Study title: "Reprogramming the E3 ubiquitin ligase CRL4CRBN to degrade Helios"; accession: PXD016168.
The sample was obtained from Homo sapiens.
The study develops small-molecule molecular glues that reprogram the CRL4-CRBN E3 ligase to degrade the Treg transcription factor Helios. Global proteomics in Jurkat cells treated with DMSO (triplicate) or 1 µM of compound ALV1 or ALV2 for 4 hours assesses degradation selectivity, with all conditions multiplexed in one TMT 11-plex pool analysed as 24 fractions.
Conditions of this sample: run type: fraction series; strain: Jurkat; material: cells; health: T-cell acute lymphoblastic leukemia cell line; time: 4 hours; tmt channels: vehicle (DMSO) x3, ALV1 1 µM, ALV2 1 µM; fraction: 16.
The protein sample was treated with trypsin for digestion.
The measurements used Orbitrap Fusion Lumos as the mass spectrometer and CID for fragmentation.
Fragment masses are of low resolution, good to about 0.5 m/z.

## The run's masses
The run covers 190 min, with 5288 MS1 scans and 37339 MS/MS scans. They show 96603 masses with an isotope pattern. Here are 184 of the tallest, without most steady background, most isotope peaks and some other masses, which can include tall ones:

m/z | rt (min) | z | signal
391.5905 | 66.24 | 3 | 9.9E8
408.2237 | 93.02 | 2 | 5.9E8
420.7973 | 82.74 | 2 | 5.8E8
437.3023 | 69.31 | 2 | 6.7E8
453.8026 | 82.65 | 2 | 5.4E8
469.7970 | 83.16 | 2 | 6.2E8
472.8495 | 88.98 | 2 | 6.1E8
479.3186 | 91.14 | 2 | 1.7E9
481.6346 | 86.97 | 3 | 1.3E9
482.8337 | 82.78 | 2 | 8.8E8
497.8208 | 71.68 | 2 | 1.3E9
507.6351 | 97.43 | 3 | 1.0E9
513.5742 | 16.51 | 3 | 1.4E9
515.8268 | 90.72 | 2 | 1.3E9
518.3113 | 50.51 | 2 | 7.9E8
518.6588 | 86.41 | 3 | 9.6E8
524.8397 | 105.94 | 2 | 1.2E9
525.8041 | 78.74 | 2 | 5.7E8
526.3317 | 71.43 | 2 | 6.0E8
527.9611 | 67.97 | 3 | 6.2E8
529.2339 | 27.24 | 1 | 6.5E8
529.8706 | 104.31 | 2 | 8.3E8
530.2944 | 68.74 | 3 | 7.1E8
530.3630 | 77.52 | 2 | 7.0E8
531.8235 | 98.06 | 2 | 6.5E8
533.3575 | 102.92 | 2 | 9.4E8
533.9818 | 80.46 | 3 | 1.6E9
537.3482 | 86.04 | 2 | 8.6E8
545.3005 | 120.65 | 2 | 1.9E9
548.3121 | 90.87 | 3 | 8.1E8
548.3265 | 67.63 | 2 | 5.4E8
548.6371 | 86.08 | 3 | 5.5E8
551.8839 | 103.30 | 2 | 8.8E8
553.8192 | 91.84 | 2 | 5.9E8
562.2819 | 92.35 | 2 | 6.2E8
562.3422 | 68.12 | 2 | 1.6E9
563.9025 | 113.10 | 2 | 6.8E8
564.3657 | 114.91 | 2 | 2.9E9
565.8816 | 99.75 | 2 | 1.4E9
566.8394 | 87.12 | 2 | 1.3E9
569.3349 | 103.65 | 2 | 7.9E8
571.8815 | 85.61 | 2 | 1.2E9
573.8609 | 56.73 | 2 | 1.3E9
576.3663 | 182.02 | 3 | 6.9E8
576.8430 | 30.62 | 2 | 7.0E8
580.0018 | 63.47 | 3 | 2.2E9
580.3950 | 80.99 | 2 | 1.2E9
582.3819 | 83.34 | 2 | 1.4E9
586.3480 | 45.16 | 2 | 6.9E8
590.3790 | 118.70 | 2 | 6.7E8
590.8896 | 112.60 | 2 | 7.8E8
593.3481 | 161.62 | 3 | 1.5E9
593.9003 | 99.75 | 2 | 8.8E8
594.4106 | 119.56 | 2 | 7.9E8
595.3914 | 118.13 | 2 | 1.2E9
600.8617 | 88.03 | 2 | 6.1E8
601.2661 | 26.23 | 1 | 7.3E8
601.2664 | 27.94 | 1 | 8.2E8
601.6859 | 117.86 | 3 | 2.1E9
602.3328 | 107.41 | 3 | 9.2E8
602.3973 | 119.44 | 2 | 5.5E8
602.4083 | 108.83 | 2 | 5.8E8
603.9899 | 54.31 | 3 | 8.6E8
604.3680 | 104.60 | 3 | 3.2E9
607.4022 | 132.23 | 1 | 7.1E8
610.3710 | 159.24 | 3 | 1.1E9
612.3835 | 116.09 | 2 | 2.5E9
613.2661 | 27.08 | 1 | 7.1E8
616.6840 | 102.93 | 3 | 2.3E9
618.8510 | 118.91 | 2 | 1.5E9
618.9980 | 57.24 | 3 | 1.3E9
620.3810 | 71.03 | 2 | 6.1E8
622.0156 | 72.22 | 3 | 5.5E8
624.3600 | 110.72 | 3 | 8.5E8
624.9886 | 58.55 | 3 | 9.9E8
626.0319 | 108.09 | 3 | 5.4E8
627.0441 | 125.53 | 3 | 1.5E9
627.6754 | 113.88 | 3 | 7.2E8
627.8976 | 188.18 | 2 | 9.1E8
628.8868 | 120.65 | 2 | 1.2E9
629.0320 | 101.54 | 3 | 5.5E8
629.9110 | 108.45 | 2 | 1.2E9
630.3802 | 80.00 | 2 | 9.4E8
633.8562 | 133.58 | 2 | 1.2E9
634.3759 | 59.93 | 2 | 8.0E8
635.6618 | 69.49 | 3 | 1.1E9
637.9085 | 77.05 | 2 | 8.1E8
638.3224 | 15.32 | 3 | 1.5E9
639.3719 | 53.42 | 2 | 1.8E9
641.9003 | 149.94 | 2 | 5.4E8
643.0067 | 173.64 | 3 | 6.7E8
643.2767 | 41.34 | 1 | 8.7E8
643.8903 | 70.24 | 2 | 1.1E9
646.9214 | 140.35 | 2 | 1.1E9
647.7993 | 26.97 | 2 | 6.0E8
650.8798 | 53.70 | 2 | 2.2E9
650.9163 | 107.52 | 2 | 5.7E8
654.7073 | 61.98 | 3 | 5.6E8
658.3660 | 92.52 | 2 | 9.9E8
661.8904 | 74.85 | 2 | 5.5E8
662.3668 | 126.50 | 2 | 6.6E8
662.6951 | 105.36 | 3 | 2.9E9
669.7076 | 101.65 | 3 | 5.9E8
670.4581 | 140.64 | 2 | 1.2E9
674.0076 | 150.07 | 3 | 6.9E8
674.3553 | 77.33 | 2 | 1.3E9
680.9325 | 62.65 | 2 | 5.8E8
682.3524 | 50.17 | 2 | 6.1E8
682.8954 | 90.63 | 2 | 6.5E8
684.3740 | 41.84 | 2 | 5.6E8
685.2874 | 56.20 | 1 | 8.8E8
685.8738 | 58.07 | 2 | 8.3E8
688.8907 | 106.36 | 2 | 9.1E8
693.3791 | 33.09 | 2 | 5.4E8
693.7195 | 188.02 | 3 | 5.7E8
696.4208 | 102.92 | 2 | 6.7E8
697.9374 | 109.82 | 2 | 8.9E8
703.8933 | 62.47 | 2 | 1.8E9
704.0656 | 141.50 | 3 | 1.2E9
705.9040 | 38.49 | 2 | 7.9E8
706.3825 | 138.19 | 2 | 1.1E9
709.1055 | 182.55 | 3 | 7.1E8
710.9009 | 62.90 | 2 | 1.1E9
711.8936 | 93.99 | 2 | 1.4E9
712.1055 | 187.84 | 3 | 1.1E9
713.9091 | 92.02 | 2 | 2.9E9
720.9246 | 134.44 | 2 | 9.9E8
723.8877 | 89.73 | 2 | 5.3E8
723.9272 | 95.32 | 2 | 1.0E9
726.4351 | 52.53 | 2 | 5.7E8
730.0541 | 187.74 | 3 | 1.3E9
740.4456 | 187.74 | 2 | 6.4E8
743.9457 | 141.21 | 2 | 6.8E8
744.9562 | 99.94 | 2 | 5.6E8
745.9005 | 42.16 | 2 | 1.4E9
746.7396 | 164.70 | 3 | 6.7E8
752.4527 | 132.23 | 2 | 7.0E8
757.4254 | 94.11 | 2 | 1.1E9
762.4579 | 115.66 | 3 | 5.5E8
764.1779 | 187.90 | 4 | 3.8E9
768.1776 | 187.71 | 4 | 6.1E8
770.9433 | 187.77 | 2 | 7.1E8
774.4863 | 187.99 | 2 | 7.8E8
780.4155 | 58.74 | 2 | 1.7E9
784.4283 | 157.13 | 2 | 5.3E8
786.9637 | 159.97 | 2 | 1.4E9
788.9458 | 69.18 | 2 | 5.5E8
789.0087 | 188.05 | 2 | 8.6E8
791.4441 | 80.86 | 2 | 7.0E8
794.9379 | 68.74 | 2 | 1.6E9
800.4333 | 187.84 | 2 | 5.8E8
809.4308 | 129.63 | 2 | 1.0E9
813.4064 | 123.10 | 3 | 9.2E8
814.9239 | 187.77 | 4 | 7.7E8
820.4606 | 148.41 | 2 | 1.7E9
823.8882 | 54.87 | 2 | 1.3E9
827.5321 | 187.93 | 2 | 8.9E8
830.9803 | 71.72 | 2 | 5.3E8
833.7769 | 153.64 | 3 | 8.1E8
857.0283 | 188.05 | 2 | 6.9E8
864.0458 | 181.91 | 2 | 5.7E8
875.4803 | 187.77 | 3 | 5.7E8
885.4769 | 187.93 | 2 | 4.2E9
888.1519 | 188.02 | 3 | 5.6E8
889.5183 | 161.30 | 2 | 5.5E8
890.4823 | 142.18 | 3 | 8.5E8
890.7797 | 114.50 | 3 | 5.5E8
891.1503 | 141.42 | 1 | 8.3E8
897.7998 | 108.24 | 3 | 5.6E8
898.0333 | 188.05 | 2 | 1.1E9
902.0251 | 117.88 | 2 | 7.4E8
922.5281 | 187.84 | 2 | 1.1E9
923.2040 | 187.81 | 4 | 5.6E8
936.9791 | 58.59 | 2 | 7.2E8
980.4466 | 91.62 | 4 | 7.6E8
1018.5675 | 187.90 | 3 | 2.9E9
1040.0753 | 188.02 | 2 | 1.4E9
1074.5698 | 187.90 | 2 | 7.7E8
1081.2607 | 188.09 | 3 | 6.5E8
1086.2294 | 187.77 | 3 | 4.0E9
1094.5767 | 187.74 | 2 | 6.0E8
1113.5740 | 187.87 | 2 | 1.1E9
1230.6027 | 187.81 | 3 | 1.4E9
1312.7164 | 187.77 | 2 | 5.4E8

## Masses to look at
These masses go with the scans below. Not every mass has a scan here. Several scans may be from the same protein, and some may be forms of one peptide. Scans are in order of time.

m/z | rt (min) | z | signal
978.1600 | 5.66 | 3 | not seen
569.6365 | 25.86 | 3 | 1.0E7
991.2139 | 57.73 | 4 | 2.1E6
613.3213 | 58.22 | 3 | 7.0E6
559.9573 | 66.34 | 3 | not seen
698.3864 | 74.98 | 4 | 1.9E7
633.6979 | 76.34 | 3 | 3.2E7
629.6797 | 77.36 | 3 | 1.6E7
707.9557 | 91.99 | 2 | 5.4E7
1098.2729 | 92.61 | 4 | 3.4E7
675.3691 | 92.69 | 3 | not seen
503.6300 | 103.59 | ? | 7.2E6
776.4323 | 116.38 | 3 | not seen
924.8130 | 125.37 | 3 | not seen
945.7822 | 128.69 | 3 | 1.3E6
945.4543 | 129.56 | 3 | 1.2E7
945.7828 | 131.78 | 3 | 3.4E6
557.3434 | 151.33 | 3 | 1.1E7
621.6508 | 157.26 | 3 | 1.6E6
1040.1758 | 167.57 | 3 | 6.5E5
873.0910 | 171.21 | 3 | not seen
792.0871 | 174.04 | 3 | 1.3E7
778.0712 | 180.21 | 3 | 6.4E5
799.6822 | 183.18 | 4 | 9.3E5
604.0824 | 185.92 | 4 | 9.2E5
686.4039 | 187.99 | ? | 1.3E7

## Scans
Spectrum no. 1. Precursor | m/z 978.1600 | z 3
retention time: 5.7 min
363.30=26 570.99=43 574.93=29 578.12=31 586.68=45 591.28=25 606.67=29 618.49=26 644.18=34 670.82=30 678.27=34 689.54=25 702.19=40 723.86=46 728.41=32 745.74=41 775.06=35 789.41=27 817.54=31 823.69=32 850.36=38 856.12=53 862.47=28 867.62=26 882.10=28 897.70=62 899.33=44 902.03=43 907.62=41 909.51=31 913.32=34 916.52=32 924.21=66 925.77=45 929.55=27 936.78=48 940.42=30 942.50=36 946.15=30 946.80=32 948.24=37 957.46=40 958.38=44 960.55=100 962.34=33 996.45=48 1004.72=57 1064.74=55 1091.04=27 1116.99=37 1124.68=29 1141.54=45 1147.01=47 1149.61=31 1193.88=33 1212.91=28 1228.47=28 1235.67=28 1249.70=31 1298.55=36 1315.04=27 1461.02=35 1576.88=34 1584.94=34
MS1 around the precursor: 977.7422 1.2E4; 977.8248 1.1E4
Possible sequences: not identified

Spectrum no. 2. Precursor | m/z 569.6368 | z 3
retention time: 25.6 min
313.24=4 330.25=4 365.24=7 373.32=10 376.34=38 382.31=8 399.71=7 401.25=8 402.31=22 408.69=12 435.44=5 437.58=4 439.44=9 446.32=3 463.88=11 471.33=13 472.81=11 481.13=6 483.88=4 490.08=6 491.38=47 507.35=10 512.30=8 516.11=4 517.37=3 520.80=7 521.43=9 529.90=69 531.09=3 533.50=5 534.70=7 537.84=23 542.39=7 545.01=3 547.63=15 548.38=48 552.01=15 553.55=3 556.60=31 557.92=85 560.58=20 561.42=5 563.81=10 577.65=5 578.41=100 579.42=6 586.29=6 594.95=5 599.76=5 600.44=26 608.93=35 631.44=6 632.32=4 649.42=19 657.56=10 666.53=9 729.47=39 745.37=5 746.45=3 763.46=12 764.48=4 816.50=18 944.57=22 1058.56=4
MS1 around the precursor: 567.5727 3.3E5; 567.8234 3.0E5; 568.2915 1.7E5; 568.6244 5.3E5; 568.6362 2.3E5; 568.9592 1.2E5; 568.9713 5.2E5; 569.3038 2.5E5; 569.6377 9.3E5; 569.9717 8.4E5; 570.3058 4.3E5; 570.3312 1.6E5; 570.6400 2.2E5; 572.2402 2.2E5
Possible sequences:
1) [+229.1629]-LQEESQNASDK[+229.1629] [99%]
Protein: Signal-induced proliferation-associated 1-like protein 1 (SIPA1L1, O43166)
Explained peaks:
m/z 376.34: y1
m/z 491.38: y2
m/z 578.41: y3
m/z 649.42: y4
m/z 763.46: y5
m/z 382.31: y5²⁺
m/z 446.32: y6²⁺
m/z 471.33: b2
m/z 600.44: b3
m/z 729.47: b4
m/z 816.50: b5
m/z 408.69: b5²⁺
m/z 944.57: b6
m/z 472.81: b6²⁺
m/z 1058.56: b7
m/z 529.90: b7²⁺
m/z 608.93: b9²⁺
m/z 666.53: b10²⁺
m/z 631.44: y4-H2O
m/z 373.32: y5-H2O²⁺
m/z 463.88: b6-H2O²⁺
m/z 520.80: b7-H2O²⁺
m/z 556.60: b8-H2O²⁺
m/z 657.56: b10-H2O²⁺
m/z 563.81: prec-H2O³⁺
m/z 579.42: y3 13C
m/z 764.48: y5 13C

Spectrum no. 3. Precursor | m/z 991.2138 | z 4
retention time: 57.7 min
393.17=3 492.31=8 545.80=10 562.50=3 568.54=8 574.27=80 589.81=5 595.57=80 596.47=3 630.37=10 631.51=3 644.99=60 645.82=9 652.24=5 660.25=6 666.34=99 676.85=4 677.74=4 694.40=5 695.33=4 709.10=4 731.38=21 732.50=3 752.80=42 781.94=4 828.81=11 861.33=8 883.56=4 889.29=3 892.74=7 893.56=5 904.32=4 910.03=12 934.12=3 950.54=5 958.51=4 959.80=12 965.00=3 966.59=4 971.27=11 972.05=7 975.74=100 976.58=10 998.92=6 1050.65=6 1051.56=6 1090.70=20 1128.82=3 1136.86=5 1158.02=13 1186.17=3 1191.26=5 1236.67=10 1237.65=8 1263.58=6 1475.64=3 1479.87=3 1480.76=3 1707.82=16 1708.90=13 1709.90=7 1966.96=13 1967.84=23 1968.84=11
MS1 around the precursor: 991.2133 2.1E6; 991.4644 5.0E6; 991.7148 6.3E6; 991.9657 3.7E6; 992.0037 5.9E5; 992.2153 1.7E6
Possible sequences:
1) [+229.1629]-YVPSGTTDADQDLDGSDPDGPGRPRPEQDTLTGM[+15.9949]R [99%]
Protein: Mesoderm induction early response protein 2 (MIER2, Q8N344)
Explained peaks:
m/z 694.40: y6
m/z 709.10: y12²⁺
m/z 892.74: y16²⁺
m/z 666.34: y18³⁺
m/z 752.80: y21³⁺
m/z 828.81: y23³⁺
m/z 393.17: b1
m/z 492.31: b2
m/z 1050.65: b8
m/z 1236.67: b10
m/z 1479.87: b12
m/z 1707.82: b14
m/z 1966.96: b17
m/z 1237.65: b10 13C
m/z 1480.76: b12 13C

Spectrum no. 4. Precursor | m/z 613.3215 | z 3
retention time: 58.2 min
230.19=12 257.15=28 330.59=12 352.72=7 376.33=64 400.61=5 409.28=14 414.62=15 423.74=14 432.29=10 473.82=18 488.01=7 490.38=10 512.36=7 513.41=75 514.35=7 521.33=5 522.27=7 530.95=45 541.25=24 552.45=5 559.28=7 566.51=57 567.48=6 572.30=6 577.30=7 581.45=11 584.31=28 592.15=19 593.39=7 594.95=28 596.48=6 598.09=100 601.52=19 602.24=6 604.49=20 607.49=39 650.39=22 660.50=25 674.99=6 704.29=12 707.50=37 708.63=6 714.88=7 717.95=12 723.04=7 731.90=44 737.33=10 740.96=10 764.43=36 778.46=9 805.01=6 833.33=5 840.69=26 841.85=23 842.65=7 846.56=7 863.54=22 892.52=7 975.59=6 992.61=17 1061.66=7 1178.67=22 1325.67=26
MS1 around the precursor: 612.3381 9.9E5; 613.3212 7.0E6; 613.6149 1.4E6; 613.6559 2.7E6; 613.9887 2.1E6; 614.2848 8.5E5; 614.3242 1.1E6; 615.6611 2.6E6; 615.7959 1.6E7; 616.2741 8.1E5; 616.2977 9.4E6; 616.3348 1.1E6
Possible sequences:
1) [+229.1629]-YQEGGVES[+27.9949]AFHK[+229.1629] [80%]
2) anything else [20%]
Protein: Macrophage-capping protein (CAPG, P40121), if the peptide is right
Explained peaks:
m/z 376.33: y1
m/z 513.41: y2
m/z 660.50: y3
m/z 846.56: y5
m/z 975.59: y6
m/z 566.51: y8²⁺
m/z 594.95: y9²⁺
m/z 521.33: b2
m/z 650.39: b3
m/z 707.50: b4
m/z 764.43: b5
m/z 863.54: b6
m/z 432.29: b6²⁺
m/z 992.61: b7
m/z 1178.67: b9
m/z 1325.67: b10
m/z 731.90: b11²⁺
m/z 488.01: b7-H2O²⁺
m/z 723.04: b11-H2O²⁺
m/z 607.49: prec-H2O³⁺
m/z 514.35: y2 13C
m/z 708.63: b4 13C

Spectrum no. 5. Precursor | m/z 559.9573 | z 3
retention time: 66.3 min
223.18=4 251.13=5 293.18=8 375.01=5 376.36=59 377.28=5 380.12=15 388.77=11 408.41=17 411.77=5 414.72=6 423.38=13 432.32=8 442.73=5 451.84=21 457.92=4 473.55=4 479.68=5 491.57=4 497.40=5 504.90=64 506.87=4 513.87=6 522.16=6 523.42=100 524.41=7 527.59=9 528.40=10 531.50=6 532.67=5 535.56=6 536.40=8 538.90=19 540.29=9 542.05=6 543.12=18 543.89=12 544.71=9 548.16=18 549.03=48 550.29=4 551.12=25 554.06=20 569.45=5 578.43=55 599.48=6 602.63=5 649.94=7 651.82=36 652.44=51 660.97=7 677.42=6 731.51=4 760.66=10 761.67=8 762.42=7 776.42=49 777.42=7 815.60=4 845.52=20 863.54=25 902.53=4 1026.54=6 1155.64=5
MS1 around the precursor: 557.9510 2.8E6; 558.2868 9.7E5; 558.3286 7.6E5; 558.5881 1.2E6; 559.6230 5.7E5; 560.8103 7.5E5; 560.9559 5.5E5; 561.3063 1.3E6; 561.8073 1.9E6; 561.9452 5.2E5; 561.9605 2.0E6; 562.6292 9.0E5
Possible sequences:
1) [+229.1629]-M[+15.9949]NEGVSYEFK[+229.1629] [99%]
Protein: Signal-induced proliferation-associated 1-like protein 1 (SIPA1L1, O43166)
Explained peaks:
m/z 376.36: y1
m/z 523.42: y2
m/z 652.44: y3
m/z 815.60: y4
m/z 408.41: y4²⁺
m/z 902.53: y5
m/z 451.84: y5²⁺
m/z 677.42: b4
m/z 776.42: b5
m/z 388.77: b5²⁺
m/z 863.54: b6
m/z 432.32: b6²⁺
m/z 1026.54: b7
m/z 513.87: b7²⁺
m/z 1155.64: b8
m/z 578.43: b8²⁺
m/z 845.52: b6-H2O
m/z 423.38: b6-H2O²⁺
m/z 504.90: b7-H2O²⁺
m/z 569.45: b8-H2O²⁺
m/z 651.82: b9²⁺ or y9²⁺
m/z 554.06: prec-H2O³⁺
m/z 524.41: y2 13C
m/z 777.42: b5 13C

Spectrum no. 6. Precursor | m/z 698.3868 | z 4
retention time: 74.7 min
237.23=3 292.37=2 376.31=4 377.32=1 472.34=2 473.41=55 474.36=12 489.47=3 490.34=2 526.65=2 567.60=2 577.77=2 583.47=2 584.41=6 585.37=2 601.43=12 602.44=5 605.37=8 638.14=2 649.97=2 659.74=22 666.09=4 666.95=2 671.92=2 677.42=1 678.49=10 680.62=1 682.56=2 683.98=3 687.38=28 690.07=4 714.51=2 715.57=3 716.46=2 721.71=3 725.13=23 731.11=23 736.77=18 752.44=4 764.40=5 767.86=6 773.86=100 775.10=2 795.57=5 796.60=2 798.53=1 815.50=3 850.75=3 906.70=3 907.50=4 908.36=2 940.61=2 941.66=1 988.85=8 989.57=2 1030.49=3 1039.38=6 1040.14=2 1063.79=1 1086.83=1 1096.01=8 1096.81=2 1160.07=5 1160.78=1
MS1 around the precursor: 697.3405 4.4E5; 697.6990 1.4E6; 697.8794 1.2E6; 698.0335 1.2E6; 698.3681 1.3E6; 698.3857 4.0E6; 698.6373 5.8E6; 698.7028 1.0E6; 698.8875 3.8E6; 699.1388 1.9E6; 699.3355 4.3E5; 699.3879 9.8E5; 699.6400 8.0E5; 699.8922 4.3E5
Possible sequences: no reliable match

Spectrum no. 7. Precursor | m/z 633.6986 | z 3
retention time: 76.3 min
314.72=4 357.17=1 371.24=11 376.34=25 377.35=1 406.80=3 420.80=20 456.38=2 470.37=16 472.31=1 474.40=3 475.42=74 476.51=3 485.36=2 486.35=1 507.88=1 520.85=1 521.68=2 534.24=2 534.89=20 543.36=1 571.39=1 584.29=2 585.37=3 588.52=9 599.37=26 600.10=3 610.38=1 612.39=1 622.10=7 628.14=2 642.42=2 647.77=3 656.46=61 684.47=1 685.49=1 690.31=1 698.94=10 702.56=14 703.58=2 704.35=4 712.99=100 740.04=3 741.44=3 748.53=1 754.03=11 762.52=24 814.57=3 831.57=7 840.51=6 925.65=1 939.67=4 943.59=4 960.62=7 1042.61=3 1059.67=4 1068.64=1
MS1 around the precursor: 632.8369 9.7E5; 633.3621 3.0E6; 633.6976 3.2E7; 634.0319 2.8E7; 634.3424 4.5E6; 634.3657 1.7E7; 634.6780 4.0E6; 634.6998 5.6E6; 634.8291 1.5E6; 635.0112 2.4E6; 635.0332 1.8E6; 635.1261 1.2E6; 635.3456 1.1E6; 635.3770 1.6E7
Possible sequences:
1) [+229.1629]-C[+57.0215]THLVVEENIVK[+229.1629] [99%]
Protein: Protein ECT2 (ECT2, Q9H8V3)
Explained peaks:
m/z 376.34: y1
m/z 475.42: y2
m/z 588.52: y3
m/z 702.56: y4
m/z 831.57: y5
m/z 960.62: y6
m/z 1059.67: y7
m/z 314.72: b3²⁺
m/z 741.44: b4
m/z 371.24: b4²⁺
m/z 840.51: b5
m/z 420.80: b5²⁺
m/z 939.67: b6
m/z 1068.64: b7
m/z 534.89: b7²⁺
m/z 599.37: b8²⁺
m/z 656.46: b9²⁺
m/z 712.99: b10²⁺
m/z 762.52: b11²⁺
m/z 814.57: y5-NH3
m/z 943.59: y6-NH3
m/z 1042.61: y7-NH3
m/z 470.37: b6²⁺ or y10³⁺
m/z 377.35: y1 13C
m/z 476.51: y2 13C
m/z 703.58: y4 13C

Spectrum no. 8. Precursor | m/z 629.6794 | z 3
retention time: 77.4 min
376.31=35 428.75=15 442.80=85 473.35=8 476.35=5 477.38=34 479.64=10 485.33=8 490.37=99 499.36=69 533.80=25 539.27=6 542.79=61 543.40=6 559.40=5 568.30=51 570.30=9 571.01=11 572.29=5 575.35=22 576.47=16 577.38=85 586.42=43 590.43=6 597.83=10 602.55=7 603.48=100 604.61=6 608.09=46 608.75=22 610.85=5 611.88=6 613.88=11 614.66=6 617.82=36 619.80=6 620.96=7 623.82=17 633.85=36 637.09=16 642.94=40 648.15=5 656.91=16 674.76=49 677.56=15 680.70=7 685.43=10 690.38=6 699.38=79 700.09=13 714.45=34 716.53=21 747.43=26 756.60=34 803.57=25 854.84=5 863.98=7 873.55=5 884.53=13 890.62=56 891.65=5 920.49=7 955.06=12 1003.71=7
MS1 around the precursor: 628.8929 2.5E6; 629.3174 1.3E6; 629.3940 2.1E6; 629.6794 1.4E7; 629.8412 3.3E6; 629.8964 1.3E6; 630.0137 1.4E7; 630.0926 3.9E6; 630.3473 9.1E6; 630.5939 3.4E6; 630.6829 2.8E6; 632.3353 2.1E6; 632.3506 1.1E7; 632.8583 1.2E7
Possible sequences:
1) [+229.1629]-ETDGDHLSSLLNK[+229.1629] [99%]
Protein: Protein kintoun (DNAAF2, Q9NVR5)
Explained peaks:
m/z 376.31: y1
m/z 490.37: y2
m/z 603.48: y3
m/z 716.53: y4
m/z 803.57: y5
m/z 890.62: y6
m/z 1003.71: y7
m/z 571.01: y8²⁺
m/z 656.91: y10²⁺
m/z 714.45: y11²⁺
m/z 575.35: b3
m/z 747.43: b5
m/z 884.53: b6
m/z 442.80: b6²⁺
m/z 499.36: b7²⁺
m/z 542.79: b8²⁺
m/z 586.42: b9²⁺
m/z 642.94: b10²⁺
m/z 699.38: b11²⁺
m/z 756.60: b12²⁺
m/z 473.35: y2-NH3
m/z 873.55: y6-NH3
m/z 533.80: b8-H2O²⁺
m/z 690.38: b11-H2O²⁺
m/z 623.82: prec-H2O³⁺
m/z 604.61: y3 13C
m/z 891.65: y6 13C

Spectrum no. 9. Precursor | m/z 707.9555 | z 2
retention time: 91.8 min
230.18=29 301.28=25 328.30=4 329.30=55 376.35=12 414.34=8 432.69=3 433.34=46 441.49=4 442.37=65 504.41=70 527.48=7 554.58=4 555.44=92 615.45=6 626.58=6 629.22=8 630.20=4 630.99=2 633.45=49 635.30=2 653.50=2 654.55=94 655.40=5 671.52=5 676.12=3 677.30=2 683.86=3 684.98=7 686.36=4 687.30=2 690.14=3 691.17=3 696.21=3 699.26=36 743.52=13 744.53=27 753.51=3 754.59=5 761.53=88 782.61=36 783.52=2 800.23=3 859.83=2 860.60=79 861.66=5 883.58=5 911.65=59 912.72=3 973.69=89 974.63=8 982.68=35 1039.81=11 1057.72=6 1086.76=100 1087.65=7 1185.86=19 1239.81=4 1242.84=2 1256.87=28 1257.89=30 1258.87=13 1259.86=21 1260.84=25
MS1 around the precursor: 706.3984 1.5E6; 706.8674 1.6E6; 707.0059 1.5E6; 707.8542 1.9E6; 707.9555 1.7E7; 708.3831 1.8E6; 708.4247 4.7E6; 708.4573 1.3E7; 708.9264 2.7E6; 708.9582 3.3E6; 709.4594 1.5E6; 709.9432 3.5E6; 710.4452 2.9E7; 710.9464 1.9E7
Possible sequences:
1) [+229.1629]-VILVQEAGK[+229.1629] [99%]
Protein: Protein ECT2 (ECT2, Q9H8V3)
Explained peaks:
m/z 376.35: y1
m/z 433.34: y2
m/z 504.41: y3
m/z 633.45: y4
m/z 761.53: y5
m/z 860.60: y6
m/z 973.69: y7
m/z 1086.76: y8
m/z 329.30: b1
m/z 442.37: b2
m/z 555.44: b3
m/z 654.55: b4
m/z 782.61: b5
m/z 911.65: b6
m/z 982.68: b7
m/z 1039.81: b8
m/z 615.45: y4-H2O
m/z 743.52: y5-H2O
m/z 744.53: y5-NH3
m/z 301.28: a1
m/z 414.34: a2
m/z 527.48: a3
m/z 626.58: a4
m/z 754.59: a5
m/z 699.26: prec-H2O²⁺
m/z 655.40: b4 13C
m/z 783.52: b5 13C
m/z 861.66: y6 13C
m/z 912.72: b6 13C
m/z 974.63: y7 13C
m/z 1087.65: y8 13C

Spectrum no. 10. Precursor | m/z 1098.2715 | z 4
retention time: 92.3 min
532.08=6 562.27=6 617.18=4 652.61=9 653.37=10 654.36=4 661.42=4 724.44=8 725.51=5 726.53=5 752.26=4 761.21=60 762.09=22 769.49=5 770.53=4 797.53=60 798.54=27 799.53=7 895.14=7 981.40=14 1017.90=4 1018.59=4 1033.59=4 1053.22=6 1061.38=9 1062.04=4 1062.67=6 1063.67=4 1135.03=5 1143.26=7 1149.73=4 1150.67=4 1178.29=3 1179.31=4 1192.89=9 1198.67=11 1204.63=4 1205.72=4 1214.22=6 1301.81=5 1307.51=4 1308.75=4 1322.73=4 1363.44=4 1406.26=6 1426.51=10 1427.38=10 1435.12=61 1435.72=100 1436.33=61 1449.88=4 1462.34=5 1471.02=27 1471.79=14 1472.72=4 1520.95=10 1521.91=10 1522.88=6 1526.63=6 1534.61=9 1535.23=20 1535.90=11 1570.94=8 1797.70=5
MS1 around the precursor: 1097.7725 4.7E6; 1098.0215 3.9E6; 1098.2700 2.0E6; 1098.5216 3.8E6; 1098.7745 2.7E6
Possible sequences: none found

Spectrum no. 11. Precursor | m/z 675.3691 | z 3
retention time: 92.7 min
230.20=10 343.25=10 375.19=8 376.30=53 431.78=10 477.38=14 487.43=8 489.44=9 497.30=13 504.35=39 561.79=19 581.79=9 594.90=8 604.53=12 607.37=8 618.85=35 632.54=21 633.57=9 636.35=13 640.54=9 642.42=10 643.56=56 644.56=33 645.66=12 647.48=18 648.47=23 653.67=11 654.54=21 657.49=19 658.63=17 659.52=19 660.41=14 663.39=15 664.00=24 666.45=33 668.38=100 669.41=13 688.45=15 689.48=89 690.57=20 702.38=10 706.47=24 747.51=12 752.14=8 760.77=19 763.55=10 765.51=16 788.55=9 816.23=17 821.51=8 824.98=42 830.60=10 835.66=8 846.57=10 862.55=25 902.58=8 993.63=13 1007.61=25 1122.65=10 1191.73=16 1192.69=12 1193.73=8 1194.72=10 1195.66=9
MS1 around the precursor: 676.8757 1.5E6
Possible sequences:
1) [+229.1629]-ISSM[+15.9949]VVMENVGQQK[+229.1629] [95%]
Protein: ATP-dependent DNA helicase Q1 (RECQL, P46063)
Explained peaks:
m/z 376.30: y1
m/z 504.35: y2
m/z 632.54: y3
m/z 689.48: y4
m/z 788.55: y5
m/z 902.58: y6
m/z 581.79: y8²⁺
m/z 343.25: b1
m/z 763.55: b5
m/z 862.55: b6
m/z 993.63: b7
m/z 497.30: b7²⁺
m/z 1122.65: b8
m/z 561.79: b8²⁺
m/z 618.85: b9²⁺
m/z 668.38: b10²⁺
m/z 824.98: b13²⁺
m/z 487.43: y2-NH3
m/z 659.52: b10-H2O²⁺
m/z 752.14: b12-H2O²⁺
m/z 489.44: a3
m/z 636.35: a4
m/z 633.57: y3 13C
m/z 690.57: y4 13C

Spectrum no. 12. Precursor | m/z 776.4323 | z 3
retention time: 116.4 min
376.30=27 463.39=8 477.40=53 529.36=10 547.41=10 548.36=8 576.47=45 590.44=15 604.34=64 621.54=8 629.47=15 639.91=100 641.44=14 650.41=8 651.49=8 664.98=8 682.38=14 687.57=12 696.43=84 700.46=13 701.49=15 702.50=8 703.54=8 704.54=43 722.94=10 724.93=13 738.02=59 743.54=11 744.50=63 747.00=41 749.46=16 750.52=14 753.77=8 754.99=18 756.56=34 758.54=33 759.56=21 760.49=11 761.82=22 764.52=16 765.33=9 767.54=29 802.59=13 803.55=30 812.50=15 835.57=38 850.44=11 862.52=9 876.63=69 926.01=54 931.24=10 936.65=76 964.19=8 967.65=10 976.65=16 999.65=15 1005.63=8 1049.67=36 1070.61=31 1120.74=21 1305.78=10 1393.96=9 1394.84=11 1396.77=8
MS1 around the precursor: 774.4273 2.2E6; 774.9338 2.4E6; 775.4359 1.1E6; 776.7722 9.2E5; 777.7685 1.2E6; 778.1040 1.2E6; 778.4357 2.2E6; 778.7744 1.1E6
Possible sequences:
1) [+229.1629]-ANLLN[+0.9840]NEAHAITMQVTK[+229.1629] [50%]
2) [+229.1629]-AN[+0.9840]LLNNEAHAITMQVTK[+229.1629] [30%]
3) [+229.1629]-ANLLNN[+0.9840]EAHAITMQVTK[+229.1629] [10%]
The doubt is over which residue is modified.
Protein: ATP-dependent DNA helicase Q1 (RECQL, P46063)
Explained peaks (best match):
m/z 376.30: y1
m/z 477.40: y2
m/z 576.47: y3
m/z 704.54: y4
m/z 835.57: y5
m/z 936.65: y6
m/z 1049.67: y7
m/z 1120.74: y8
m/z 629.47: y9²⁺
m/z 664.98: y10²⁺
m/z 641.44: b4
m/z 756.56: b5
m/z 999.65: b7
m/z 1070.61: b8
m/z 604.34: b9²⁺
m/z 639.91: b10²⁺
m/z 696.43: b11²⁺
m/z 747.00: b12²⁺
m/z 812.50: b13²⁺
m/z 876.63: b14²⁺
m/z 926.01: b15²⁺
m/z 976.65: b16²⁺
m/z 738.02: b12-H2O²⁺
m/z 803.55: b13-H2O²⁺
m/z 967.65: b16-H2O²⁺
m/z 687.57: b11-H2O²⁺ or y4-NH3

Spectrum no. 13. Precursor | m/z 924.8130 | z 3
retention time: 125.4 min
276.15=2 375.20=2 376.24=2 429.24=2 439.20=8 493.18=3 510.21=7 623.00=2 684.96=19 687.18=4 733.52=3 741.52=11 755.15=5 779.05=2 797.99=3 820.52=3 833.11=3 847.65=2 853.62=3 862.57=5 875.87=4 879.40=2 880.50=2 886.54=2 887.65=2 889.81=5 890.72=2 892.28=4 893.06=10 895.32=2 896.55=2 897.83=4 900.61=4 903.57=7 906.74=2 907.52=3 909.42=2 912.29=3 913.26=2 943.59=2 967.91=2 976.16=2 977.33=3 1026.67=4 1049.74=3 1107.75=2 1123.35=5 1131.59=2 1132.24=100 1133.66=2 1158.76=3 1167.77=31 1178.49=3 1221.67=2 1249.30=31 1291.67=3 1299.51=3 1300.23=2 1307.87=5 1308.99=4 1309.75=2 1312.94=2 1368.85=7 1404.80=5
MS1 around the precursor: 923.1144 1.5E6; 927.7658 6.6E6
Possible sequences:
1) M[+15.9949]QYAPNTQVEILPQGHESPIFK[+229.1629] [99%]
Protein: Macrophage-capping protein (CAPG, P40121)
Explained peaks:
m/z 733.52: y4
m/z 820.52: y5
m/z 1368.85: y10
m/z 741.52: y11²⁺
m/z 797.99: y12²⁺
m/z 862.57: y13²⁺
m/z 1026.67: y16²⁺
m/z 1132.24: y18²⁺
m/z 1167.77: y19²⁺
m/z 1249.30: y20²⁺
m/z 276.15: b2
m/z 439.20: b3
m/z 510.21: b4
m/z 1178.49: b10
m/z 1291.67: b11
m/z 1404.80: b12
m/z 1158.76: y19-H2O²⁺
m/z 493.18: b4-NH3
m/z 684.96: y10²⁺ or y16³⁺

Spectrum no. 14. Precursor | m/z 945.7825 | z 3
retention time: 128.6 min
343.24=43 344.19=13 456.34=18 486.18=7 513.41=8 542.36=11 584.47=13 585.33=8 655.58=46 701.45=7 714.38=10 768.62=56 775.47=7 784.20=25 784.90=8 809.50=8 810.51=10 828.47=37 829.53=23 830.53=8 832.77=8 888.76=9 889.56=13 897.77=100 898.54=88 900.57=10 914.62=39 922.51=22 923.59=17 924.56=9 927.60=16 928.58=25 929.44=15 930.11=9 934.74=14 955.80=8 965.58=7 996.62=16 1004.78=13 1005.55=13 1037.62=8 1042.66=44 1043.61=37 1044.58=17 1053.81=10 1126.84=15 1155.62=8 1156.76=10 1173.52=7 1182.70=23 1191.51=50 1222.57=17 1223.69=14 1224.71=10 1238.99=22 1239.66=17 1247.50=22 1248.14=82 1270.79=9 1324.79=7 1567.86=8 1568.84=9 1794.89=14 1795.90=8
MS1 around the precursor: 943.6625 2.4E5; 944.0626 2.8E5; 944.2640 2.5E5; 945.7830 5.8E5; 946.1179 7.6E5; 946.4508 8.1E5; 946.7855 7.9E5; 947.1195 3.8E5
Possible sequences:
1) [+229.1629]-EFN[+0.9840]GMINGETNENIDVNEELPAR [90%]
Protein: Polycomb protein SUZ12 (SUZ12, Q15022)
Explained peaks:
m/z 343.24: y3
m/z 456.34: y4
m/z 714.38: y6
m/z 828.47: y7
m/z 927.60: y8
m/z 1042.66: y9
m/z 1155.62: y10
m/z 900.57: y16²⁺
m/z 1238.99: y22²⁺
m/z 809.50: b5
m/z 922.51: b6
m/z 1222.57: b9
m/z 784.20: b12²⁺
m/z 897.77: b14²⁺
m/z 1004.78: b16²⁺
m/z 1247.50: b20²⁺
m/z 810.51: y7-H2O
m/z 1156.76: y21-H2O²⁺
m/z 829.53: y7 13C
m/z 923.59: b6 13C
m/z 1043.61: y9 13C
m/z 1223.69: b9 13C

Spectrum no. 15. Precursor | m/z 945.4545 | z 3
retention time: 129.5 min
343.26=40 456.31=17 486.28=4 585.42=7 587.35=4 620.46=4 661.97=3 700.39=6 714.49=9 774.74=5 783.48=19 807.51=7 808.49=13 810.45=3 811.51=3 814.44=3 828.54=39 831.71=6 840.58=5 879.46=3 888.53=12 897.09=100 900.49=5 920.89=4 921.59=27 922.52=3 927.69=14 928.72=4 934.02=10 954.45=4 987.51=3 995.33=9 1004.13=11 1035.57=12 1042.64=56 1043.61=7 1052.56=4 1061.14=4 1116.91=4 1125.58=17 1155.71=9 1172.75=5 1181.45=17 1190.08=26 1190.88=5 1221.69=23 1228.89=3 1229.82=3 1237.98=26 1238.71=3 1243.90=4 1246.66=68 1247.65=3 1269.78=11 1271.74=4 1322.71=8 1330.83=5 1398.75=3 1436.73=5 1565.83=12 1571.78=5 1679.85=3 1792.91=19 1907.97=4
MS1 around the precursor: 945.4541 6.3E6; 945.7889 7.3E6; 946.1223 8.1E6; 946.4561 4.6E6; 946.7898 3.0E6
Against scan 14, this peptide measures about 0.98 Da lighter. Shared peaks include that scan's y4, y6, y7, y8, y9, y10, y16²⁺ and y22²⁺.
Possible sequences:
1) [+229.1629]-EFNGMINGETNENIDVNEELPAR [99%]
Protein: Polycomb protein SUZ12 (SUZ12, Q15022)
Explained peaks:
m/z 343.26: y3
m/z 456.31: y4
m/z 585.42: y5
m/z 714.49: y6
m/z 828.54: y7
m/z 927.69: y8
m/z 1042.64: y9
m/z 1155.71: y10
m/z 1269.78: y11
m/z 1398.75: y12
m/z 807.51: y14²⁺
m/z 900.49: y16²⁺
m/z 1238.71: y22²⁺
m/z 620.46: b3
m/z 808.49: b5
m/z 921.59: b6
m/z 1035.57: b7
m/z 1221.69: b9
m/z 1322.71: b10
m/z 661.97: b10²⁺
m/z 1436.73: b11
m/z 1565.83: b12
m/z 783.48: b12²⁺
m/z 1679.85: b13
m/z 840.58: b13²⁺
m/z 1792.91: b14
m/z 897.09: b14²⁺
m/z 1907.97: b15
m/z 954.45: b15²⁺
m/z 1004.13: b16²⁺
m/z 1061.14: b17²⁺
m/z 1125.58: b18²⁺
m/z 1190.08: b19²⁺
m/z 1246.66: b20²⁺
m/z 1330.83: b22²⁺
m/z 810.45: y7-H2O
m/z 811.51: y7-NH3
m/z 1229.82: y22-H2O²⁺
m/z 995.33: b16-H2O²⁺
m/z 1181.45: b19-H2O²⁺
m/z 922.52: b6 13C
m/z 928.72: y8 13C
m/z 1043.61: y9 13C

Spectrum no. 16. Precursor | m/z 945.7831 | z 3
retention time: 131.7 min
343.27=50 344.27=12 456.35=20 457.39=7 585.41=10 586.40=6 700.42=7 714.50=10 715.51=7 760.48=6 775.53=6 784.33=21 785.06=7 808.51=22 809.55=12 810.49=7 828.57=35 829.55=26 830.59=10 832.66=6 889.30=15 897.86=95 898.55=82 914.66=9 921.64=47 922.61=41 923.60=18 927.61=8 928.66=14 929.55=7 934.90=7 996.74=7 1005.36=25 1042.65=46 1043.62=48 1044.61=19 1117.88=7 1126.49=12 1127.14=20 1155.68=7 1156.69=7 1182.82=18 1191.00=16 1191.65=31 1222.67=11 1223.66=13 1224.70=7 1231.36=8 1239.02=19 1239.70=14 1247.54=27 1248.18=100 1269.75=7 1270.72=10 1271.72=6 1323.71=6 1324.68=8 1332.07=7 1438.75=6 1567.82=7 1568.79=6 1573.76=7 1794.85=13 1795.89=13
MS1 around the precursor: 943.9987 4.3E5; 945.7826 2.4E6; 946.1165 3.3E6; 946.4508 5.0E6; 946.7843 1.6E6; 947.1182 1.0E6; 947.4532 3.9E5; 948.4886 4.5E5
The same precursor as scan 14, but 3 min later. Shared peaks include scan 14's y3, y4, y6, y7, y8, y9, y10 and y22²⁺.
Possible sequences:
1) [+229.1629]-EFN[+0.9840]GMINGETNENIDVNEELPAR [50%]
2) [+229.1629]-EFNGMIN[+0.9840]GETNENIDVNEELPAR [40%]
The doubt is over which residue is modified.
Protein: Polycomb protein SUZ12 (SUZ12, Q15022)
Explained peaks (best match):
m/z 343.27: y3
m/z 456.35: y4
m/z 585.41: y5
m/z 714.50: y6
m/z 828.57: y7
m/z 927.61: y8
m/z 1042.65: y9
m/z 1155.68: y10
m/z 1269.75: y11
m/z 1239.02: y22²⁺
m/z 1222.67: b9
m/z 1323.71: b10
m/z 784.33: b12²⁺
m/z 897.86: b14²⁺
m/z 1126.49: b18²⁺
m/z 1191.00: b19²⁺
m/z 1247.54: b20²⁺
m/z 457.39: y4 13C

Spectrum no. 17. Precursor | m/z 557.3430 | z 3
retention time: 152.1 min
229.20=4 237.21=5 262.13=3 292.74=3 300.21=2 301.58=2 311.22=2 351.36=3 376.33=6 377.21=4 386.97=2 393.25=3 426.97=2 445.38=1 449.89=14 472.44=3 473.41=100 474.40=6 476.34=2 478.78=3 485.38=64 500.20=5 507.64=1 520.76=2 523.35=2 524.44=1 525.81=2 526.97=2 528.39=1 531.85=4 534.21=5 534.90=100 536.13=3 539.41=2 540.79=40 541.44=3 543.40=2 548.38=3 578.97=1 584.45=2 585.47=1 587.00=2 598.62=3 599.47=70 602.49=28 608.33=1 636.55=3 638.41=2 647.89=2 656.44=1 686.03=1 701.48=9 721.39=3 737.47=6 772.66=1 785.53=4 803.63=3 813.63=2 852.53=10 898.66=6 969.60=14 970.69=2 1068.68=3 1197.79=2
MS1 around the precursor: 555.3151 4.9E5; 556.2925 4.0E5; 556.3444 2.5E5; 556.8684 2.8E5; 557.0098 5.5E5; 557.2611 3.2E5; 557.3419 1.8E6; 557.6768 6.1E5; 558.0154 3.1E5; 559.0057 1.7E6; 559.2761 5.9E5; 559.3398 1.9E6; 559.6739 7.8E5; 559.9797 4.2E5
Possible sequences:
1) [+229.1629]-ILEAELAVEPK[+229.1629] [99%]
Protein: Retinoic acid receptor RXR-alpha (RXRA, P19793) (or a close relative)
Explained peaks:
m/z 376.33: y1
m/z 473.41: y2
m/z 237.21: y2²⁺
m/z 602.49: y3
m/z 701.48: y4
m/z 351.36: y4²⁺
m/z 386.97: y5²⁺
m/z 543.40: y8²⁺
m/z 785.53: b5
m/z 393.25: b5²⁺
m/z 898.66: b6
m/z 449.89: b6²⁺
m/z 969.60: b7
m/z 485.38: b7²⁺
m/z 1068.68: b8
m/z 534.90: b8²⁺
m/z 1197.79: b9
m/z 599.47: b9²⁺
m/z 474.40: y2 13C
m/z 970.69: b7 13C

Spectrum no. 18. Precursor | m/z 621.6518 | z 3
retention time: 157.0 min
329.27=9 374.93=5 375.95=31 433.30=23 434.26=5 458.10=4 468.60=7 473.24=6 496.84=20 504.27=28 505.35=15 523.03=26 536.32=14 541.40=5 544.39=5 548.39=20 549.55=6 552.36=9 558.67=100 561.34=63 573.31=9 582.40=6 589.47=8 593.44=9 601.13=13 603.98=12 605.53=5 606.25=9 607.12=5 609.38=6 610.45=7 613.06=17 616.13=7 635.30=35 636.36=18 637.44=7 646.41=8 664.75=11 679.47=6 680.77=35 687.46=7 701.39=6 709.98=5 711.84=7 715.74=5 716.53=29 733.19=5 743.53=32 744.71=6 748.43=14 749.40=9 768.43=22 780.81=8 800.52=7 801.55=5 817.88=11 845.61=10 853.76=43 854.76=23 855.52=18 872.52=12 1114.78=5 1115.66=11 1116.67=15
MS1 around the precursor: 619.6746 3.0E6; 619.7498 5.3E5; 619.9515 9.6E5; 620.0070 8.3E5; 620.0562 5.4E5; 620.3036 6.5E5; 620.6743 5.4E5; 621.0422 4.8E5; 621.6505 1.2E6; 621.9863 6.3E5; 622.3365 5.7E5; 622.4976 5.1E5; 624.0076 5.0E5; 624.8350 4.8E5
Possible sequences:
1) [+229.1629]-LSQELDEAIMAEER [99%]
Protein: Protein PIMREG (PIMREG, Q9BSJ6)
Explained peaks:
m/z 433.30: y3
m/z 504.27: y4
m/z 635.30: y5
m/z 748.43: y6
m/z 374.93: y6²⁺
m/z 687.46: b4
m/z 800.52: b5
m/z 523.03: b7²⁺
m/z 1115.66: b8
m/z 558.67: b8²⁺
m/z 680.77: b10²⁺
m/z 541.40: b3-NH3
m/z 434.26: y3 13C
m/z 636.36: y5 13C
m/z 749.40: y6 13C

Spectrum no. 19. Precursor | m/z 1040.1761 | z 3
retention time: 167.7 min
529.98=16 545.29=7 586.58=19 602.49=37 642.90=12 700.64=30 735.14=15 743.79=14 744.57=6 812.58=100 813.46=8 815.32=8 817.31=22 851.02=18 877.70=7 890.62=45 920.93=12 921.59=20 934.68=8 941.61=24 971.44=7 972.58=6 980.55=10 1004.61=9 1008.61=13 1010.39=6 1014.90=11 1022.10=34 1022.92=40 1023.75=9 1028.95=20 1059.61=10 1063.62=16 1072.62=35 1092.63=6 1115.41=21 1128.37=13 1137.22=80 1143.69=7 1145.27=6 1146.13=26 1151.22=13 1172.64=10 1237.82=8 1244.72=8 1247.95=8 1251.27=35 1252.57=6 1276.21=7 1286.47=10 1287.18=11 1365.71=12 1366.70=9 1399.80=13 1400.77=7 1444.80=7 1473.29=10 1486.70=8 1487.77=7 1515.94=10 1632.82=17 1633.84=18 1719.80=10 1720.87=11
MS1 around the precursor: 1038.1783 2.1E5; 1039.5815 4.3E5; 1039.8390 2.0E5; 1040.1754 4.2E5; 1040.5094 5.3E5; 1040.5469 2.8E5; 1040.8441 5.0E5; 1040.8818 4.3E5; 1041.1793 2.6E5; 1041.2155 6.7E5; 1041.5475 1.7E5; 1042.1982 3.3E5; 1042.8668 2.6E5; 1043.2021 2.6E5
Possible sequences:
1) [+229.1629]-SLTTEC[+57.0215]HLLDSPGLNC[+57.0215]SNPFTQLER [99%]
Protein: Disks large-associated protein 5 (DLGAP5, Q15398)
Explained peaks:
m/z 545.29: y4
m/z 890.62: y7
m/z 1004.61: y8
m/z 1365.71: y11
m/z 1632.82: y14
m/z 817.31: y14²⁺
m/z 1719.80: y15
m/z 921.59: b6
m/z 529.98: b7²⁺
m/z 586.58: b8²⁺
m/z 642.90: b9²⁺
m/z 1399.80: b10
m/z 700.64: b10²⁺
m/z 1486.70: b11
m/z 877.70: b14²⁺
m/z 934.68: b15²⁺
m/z 1014.90: b16²⁺
m/z 1115.41: b18²⁺
m/z 1022.10: y18-H2O²⁺
m/z 1143.69: a8
m/z 1366.70: y11 13C
m/z 1400.77: b10 13C
m/z 1487.77: b11 13C
m/z 1633.84: y14 13C
m/z 1720.87: y15 13C

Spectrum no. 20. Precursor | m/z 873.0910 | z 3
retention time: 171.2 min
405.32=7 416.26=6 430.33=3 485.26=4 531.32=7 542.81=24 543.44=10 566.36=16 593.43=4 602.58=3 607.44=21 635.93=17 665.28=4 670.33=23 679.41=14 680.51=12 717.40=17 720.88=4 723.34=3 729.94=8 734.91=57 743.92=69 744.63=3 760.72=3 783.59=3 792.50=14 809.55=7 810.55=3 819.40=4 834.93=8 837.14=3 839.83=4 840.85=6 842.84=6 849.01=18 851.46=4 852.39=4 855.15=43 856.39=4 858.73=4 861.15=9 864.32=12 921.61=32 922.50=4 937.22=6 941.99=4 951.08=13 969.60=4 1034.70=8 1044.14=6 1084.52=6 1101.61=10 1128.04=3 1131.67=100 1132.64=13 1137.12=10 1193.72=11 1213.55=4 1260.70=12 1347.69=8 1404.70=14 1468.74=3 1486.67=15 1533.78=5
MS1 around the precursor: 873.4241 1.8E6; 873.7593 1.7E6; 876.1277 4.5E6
Possible sequences:
1) [+229.1629]-VTIHEC[+57.0215]DEGSEPLGFWDALGR [99%]
Protein: Supervillin (SVIL, O95425)
Explained peaks:
m/z 416.26: y4
m/z 531.32: y5
m/z 717.40: y6
m/z 921.61: y8
m/z 1034.70: y9
m/z 1131.67: y10
m/z 566.36: y10²⁺
m/z 1260.70: y11
m/z 1347.69: y12
m/z 1404.70: y13
m/z 1533.78: y14
m/z 430.33: b2
m/z 543.44: b3
m/z 809.55: b5
m/z 405.32: b5²⁺
m/z 969.60: b6
m/z 1084.52: b7
m/z 542.81: b7²⁺
m/z 1213.55: b8
m/z 607.44: b8²⁺
m/z 635.93: b9²⁺
m/z 679.41: b10²⁺
m/z 1486.67: b11
m/z 743.92: b11²⁺
m/z 792.50: b12²⁺
m/z 849.01: b13²⁺
m/z 951.08: b15²⁺
m/z 1044.14: b16²⁺
m/z 1101.61: b17²⁺
m/z 1137.12: b18²⁺
m/z 1193.72: b19²⁺
m/z 670.33: b10-H2O²⁺
m/z 1468.74: b11-H2O
m/z 734.91: b11-H2O²⁺
m/z 941.99: b15-H2O²⁺
m/z 1128.04: b18-H2O²⁺
m/z 810.55: b5 13C
m/z 922.50: y8 13C
m/z 1132.64: y10 13C

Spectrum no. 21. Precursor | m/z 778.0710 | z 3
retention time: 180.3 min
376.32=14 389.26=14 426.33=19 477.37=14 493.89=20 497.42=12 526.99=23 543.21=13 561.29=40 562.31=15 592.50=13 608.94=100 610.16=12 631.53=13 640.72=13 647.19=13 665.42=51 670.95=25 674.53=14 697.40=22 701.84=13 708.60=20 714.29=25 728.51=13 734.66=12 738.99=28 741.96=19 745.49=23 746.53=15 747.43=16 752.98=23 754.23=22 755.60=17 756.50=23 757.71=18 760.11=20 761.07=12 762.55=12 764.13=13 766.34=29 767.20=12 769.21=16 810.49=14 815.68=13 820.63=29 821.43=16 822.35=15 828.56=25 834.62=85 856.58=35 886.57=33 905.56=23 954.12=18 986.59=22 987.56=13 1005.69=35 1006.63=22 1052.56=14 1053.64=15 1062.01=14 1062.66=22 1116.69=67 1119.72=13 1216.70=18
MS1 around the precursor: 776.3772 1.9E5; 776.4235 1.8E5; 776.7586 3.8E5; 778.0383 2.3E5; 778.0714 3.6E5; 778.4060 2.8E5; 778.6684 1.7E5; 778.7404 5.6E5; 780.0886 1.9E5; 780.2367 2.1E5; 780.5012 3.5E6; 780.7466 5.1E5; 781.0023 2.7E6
Possible sequences:
1) [+229.1629]-GPLPDFPYPYQYPAAPGPR [90%]
Protein: Protein kintoun (DNAAF2, Q9NVR5)
Explained peaks:
m/z 426.33: y4
m/z 665.42: y7
m/z 828.56: y8
m/z 1119.72: y10
m/z 1216.70: y11
m/z 608.94: y11²⁺
m/z 738.99: y13²⁺
m/z 856.58: b6
m/z 1116.69: b8
m/z 752.98: b11²⁺
m/z 834.62: b12²⁺
m/z 954.12: b15²⁺
m/z 810.49: y8-H2O
m/z 497.42: y5 or b3

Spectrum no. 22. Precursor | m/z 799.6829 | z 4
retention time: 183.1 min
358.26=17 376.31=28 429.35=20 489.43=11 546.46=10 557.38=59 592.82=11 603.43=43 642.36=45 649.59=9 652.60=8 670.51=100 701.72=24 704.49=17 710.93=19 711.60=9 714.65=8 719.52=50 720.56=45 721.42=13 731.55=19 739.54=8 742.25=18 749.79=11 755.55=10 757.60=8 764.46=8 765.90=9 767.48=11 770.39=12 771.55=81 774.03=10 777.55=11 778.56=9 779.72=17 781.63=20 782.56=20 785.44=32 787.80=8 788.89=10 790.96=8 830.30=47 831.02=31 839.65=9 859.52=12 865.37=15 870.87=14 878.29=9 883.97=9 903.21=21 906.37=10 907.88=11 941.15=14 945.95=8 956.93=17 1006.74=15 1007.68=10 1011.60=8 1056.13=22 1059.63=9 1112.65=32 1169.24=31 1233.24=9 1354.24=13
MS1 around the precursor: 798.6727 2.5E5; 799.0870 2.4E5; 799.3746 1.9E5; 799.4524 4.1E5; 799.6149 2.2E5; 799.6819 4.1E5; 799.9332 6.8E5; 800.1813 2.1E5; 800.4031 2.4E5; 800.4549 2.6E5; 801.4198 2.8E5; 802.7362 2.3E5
Possible sequences:
1) [+229.1629]-HPNEEYANVGTGELAAEVLIQQGGLK[+229.1629] [99%]
Protein: Zinc finger protein ZFAT (ZFAT, Q9P243)
Explained peaks:
m/z 376.31: y1
m/z 489.43: y2
m/z 546.46: y3
m/z 603.43: y4
m/z 731.55: y5
m/z 859.52: y6
m/z 785.44: y13²⁺
m/z 878.29: y15²⁺
m/z 956.93: y17²⁺
m/z 642.36: b9²⁺
m/z 749.79: b12²⁺
m/z 870.87: b14²⁺
m/z 906.37: b15²⁺
m/z 1056.13: b18²⁺
m/z 1112.65: b19²⁺
m/z 1169.24: b20²⁺
m/z 1233.24: b21²⁺
m/z 1354.24: b24²⁺
m/z 358.26: y1-H2O
m/z 714.65: y5-NH3
m/z 592.82: b8²⁺ or y9²⁺
m/z 1006.74: y18²⁺ or b17²⁺

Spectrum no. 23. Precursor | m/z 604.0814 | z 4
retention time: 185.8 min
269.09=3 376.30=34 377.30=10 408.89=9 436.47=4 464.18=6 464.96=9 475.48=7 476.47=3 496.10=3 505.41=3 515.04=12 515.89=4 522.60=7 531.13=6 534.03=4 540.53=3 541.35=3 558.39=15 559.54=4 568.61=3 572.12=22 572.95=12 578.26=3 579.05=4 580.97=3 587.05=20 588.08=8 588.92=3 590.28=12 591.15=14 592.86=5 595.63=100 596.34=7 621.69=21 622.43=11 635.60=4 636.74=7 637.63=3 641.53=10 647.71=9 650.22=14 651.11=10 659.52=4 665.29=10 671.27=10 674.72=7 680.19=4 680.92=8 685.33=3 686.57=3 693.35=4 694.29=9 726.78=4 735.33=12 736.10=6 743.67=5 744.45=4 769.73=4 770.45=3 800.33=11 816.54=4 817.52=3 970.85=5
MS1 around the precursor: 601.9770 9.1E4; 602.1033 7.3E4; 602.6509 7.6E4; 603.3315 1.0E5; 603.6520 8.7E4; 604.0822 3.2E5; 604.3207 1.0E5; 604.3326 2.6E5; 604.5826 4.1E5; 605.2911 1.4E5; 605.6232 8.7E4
Possible sequences: unidentified

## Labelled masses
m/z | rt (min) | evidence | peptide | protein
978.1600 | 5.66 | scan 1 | not assigned | -
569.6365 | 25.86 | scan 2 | [+229.1629]-LQEESQNASDK[+229.1629] | SIPA1L1
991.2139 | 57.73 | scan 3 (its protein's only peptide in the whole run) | [+229.1629]-YVPSGTTDADQDLDGSDPDGPGRPRPEQDTLTGM[+15.9949]R | MIER2 (rests on one peptide)
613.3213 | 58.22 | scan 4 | [+229.1629]-YQEGGVES[+27.9949]AFHK[+229.1629] (uncertain) | CAPG, if the peptide is right
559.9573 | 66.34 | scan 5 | [+229.1629]-M[+15.9949]NEGVSYEFK[+229.1629] | SIPA1L1
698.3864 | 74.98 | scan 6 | not assigned | -
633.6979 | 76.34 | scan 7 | [+229.1629]-C[+57.0215]THLVVEENIVK[+229.1629] | ECT2
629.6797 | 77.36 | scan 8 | [+229.1629]-ETDGDHLSSLLNK[+229.1629] | DNAAF2
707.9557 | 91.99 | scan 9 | [+229.1629]-VILVQEAGK[+229.1629] | ECT2
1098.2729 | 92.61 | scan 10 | not assigned | -
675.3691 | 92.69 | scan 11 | [+229.1629]-ISSM[+15.9949]VVMENVGQQK[+229.1629] | RECQL
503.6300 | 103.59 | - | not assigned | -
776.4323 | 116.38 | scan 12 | [+229.1629]-ANLLN[+0.9840]NEAHAITMQVTK[+229.1629] (site uncertain) | RECQL
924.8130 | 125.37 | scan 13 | M[+15.9949]QYAPNTQVEILPQGHESPIFK[+229.1629] | CAPG
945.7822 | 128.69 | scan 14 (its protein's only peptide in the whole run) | [+229.1629]-EFN[+0.9840]GMINGETNENIDVNEELPAR | SUZ12 (rests on one peptide)
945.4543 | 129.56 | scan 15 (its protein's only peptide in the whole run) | [+229.1629]-EFNGMINGETNENIDVNEELPAR | SUZ12 (rests on one peptide)
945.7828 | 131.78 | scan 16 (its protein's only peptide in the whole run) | [+229.1629]-EFN[+0.9840]GMINGETNENIDVNEELPAR (site uncertain) | SUZ12 (rests on one peptide)
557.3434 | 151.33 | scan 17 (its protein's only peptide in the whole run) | [+229.1629]-ILEAELAVEPK[+229.1629] | RXRA (or a close relative) (rests on one peptide)
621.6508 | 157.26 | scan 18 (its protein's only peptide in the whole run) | [+229.1629]-LSQELDEAIMAEER | PIMREG (rests on one peptide)
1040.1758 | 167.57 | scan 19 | [+229.1629]-SLTTEC[+57.0215]HLLDSPGLNC[+57.0215]SNPFTQLER | DLGAP5
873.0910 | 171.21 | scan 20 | [+229.1629]-VTIHEC[+57.0215]DEGSEPLGFWDALGR | SVIL
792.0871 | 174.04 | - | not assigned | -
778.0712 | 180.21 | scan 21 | [+229.1629]-GPLPDFPYPYQYPAAPGPR | DNAAF2
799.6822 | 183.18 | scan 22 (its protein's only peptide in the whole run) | [+229.1629]-HPNEEYANVGTGELAAEVLIQQGGLK[+229.1629] | ZFAT (rests on one peptide)
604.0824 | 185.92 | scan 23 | not assigned | -
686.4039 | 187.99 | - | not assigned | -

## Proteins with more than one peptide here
- Scans 2 and 5: 2 peptides of Signal-induced proliferation-associated 1-like protein 1 (SIPA1L1, O43166). These scans cover residues 1050-1059 and 1779-1789 of its 1804 residues.
- Scans 7 and 9: 2 peptides of Protein ECT2 (ECT2, Q9H8V3). These scans cover residues 53-61 and 308-319 of its 914 residues.
- Scans 8 and 21: 2 peptides of Protein kintoun (DNAAF2, Q9NVR5). These scans cover residues 219-237 and 780-792 of its 837 residues.
- Scans 11 and 12: 2 peptides of ATP-dependent DNA helicase Q1 (RECQL, P46063). These scans cover residues 426-439 and 576-592 of its 649 residues.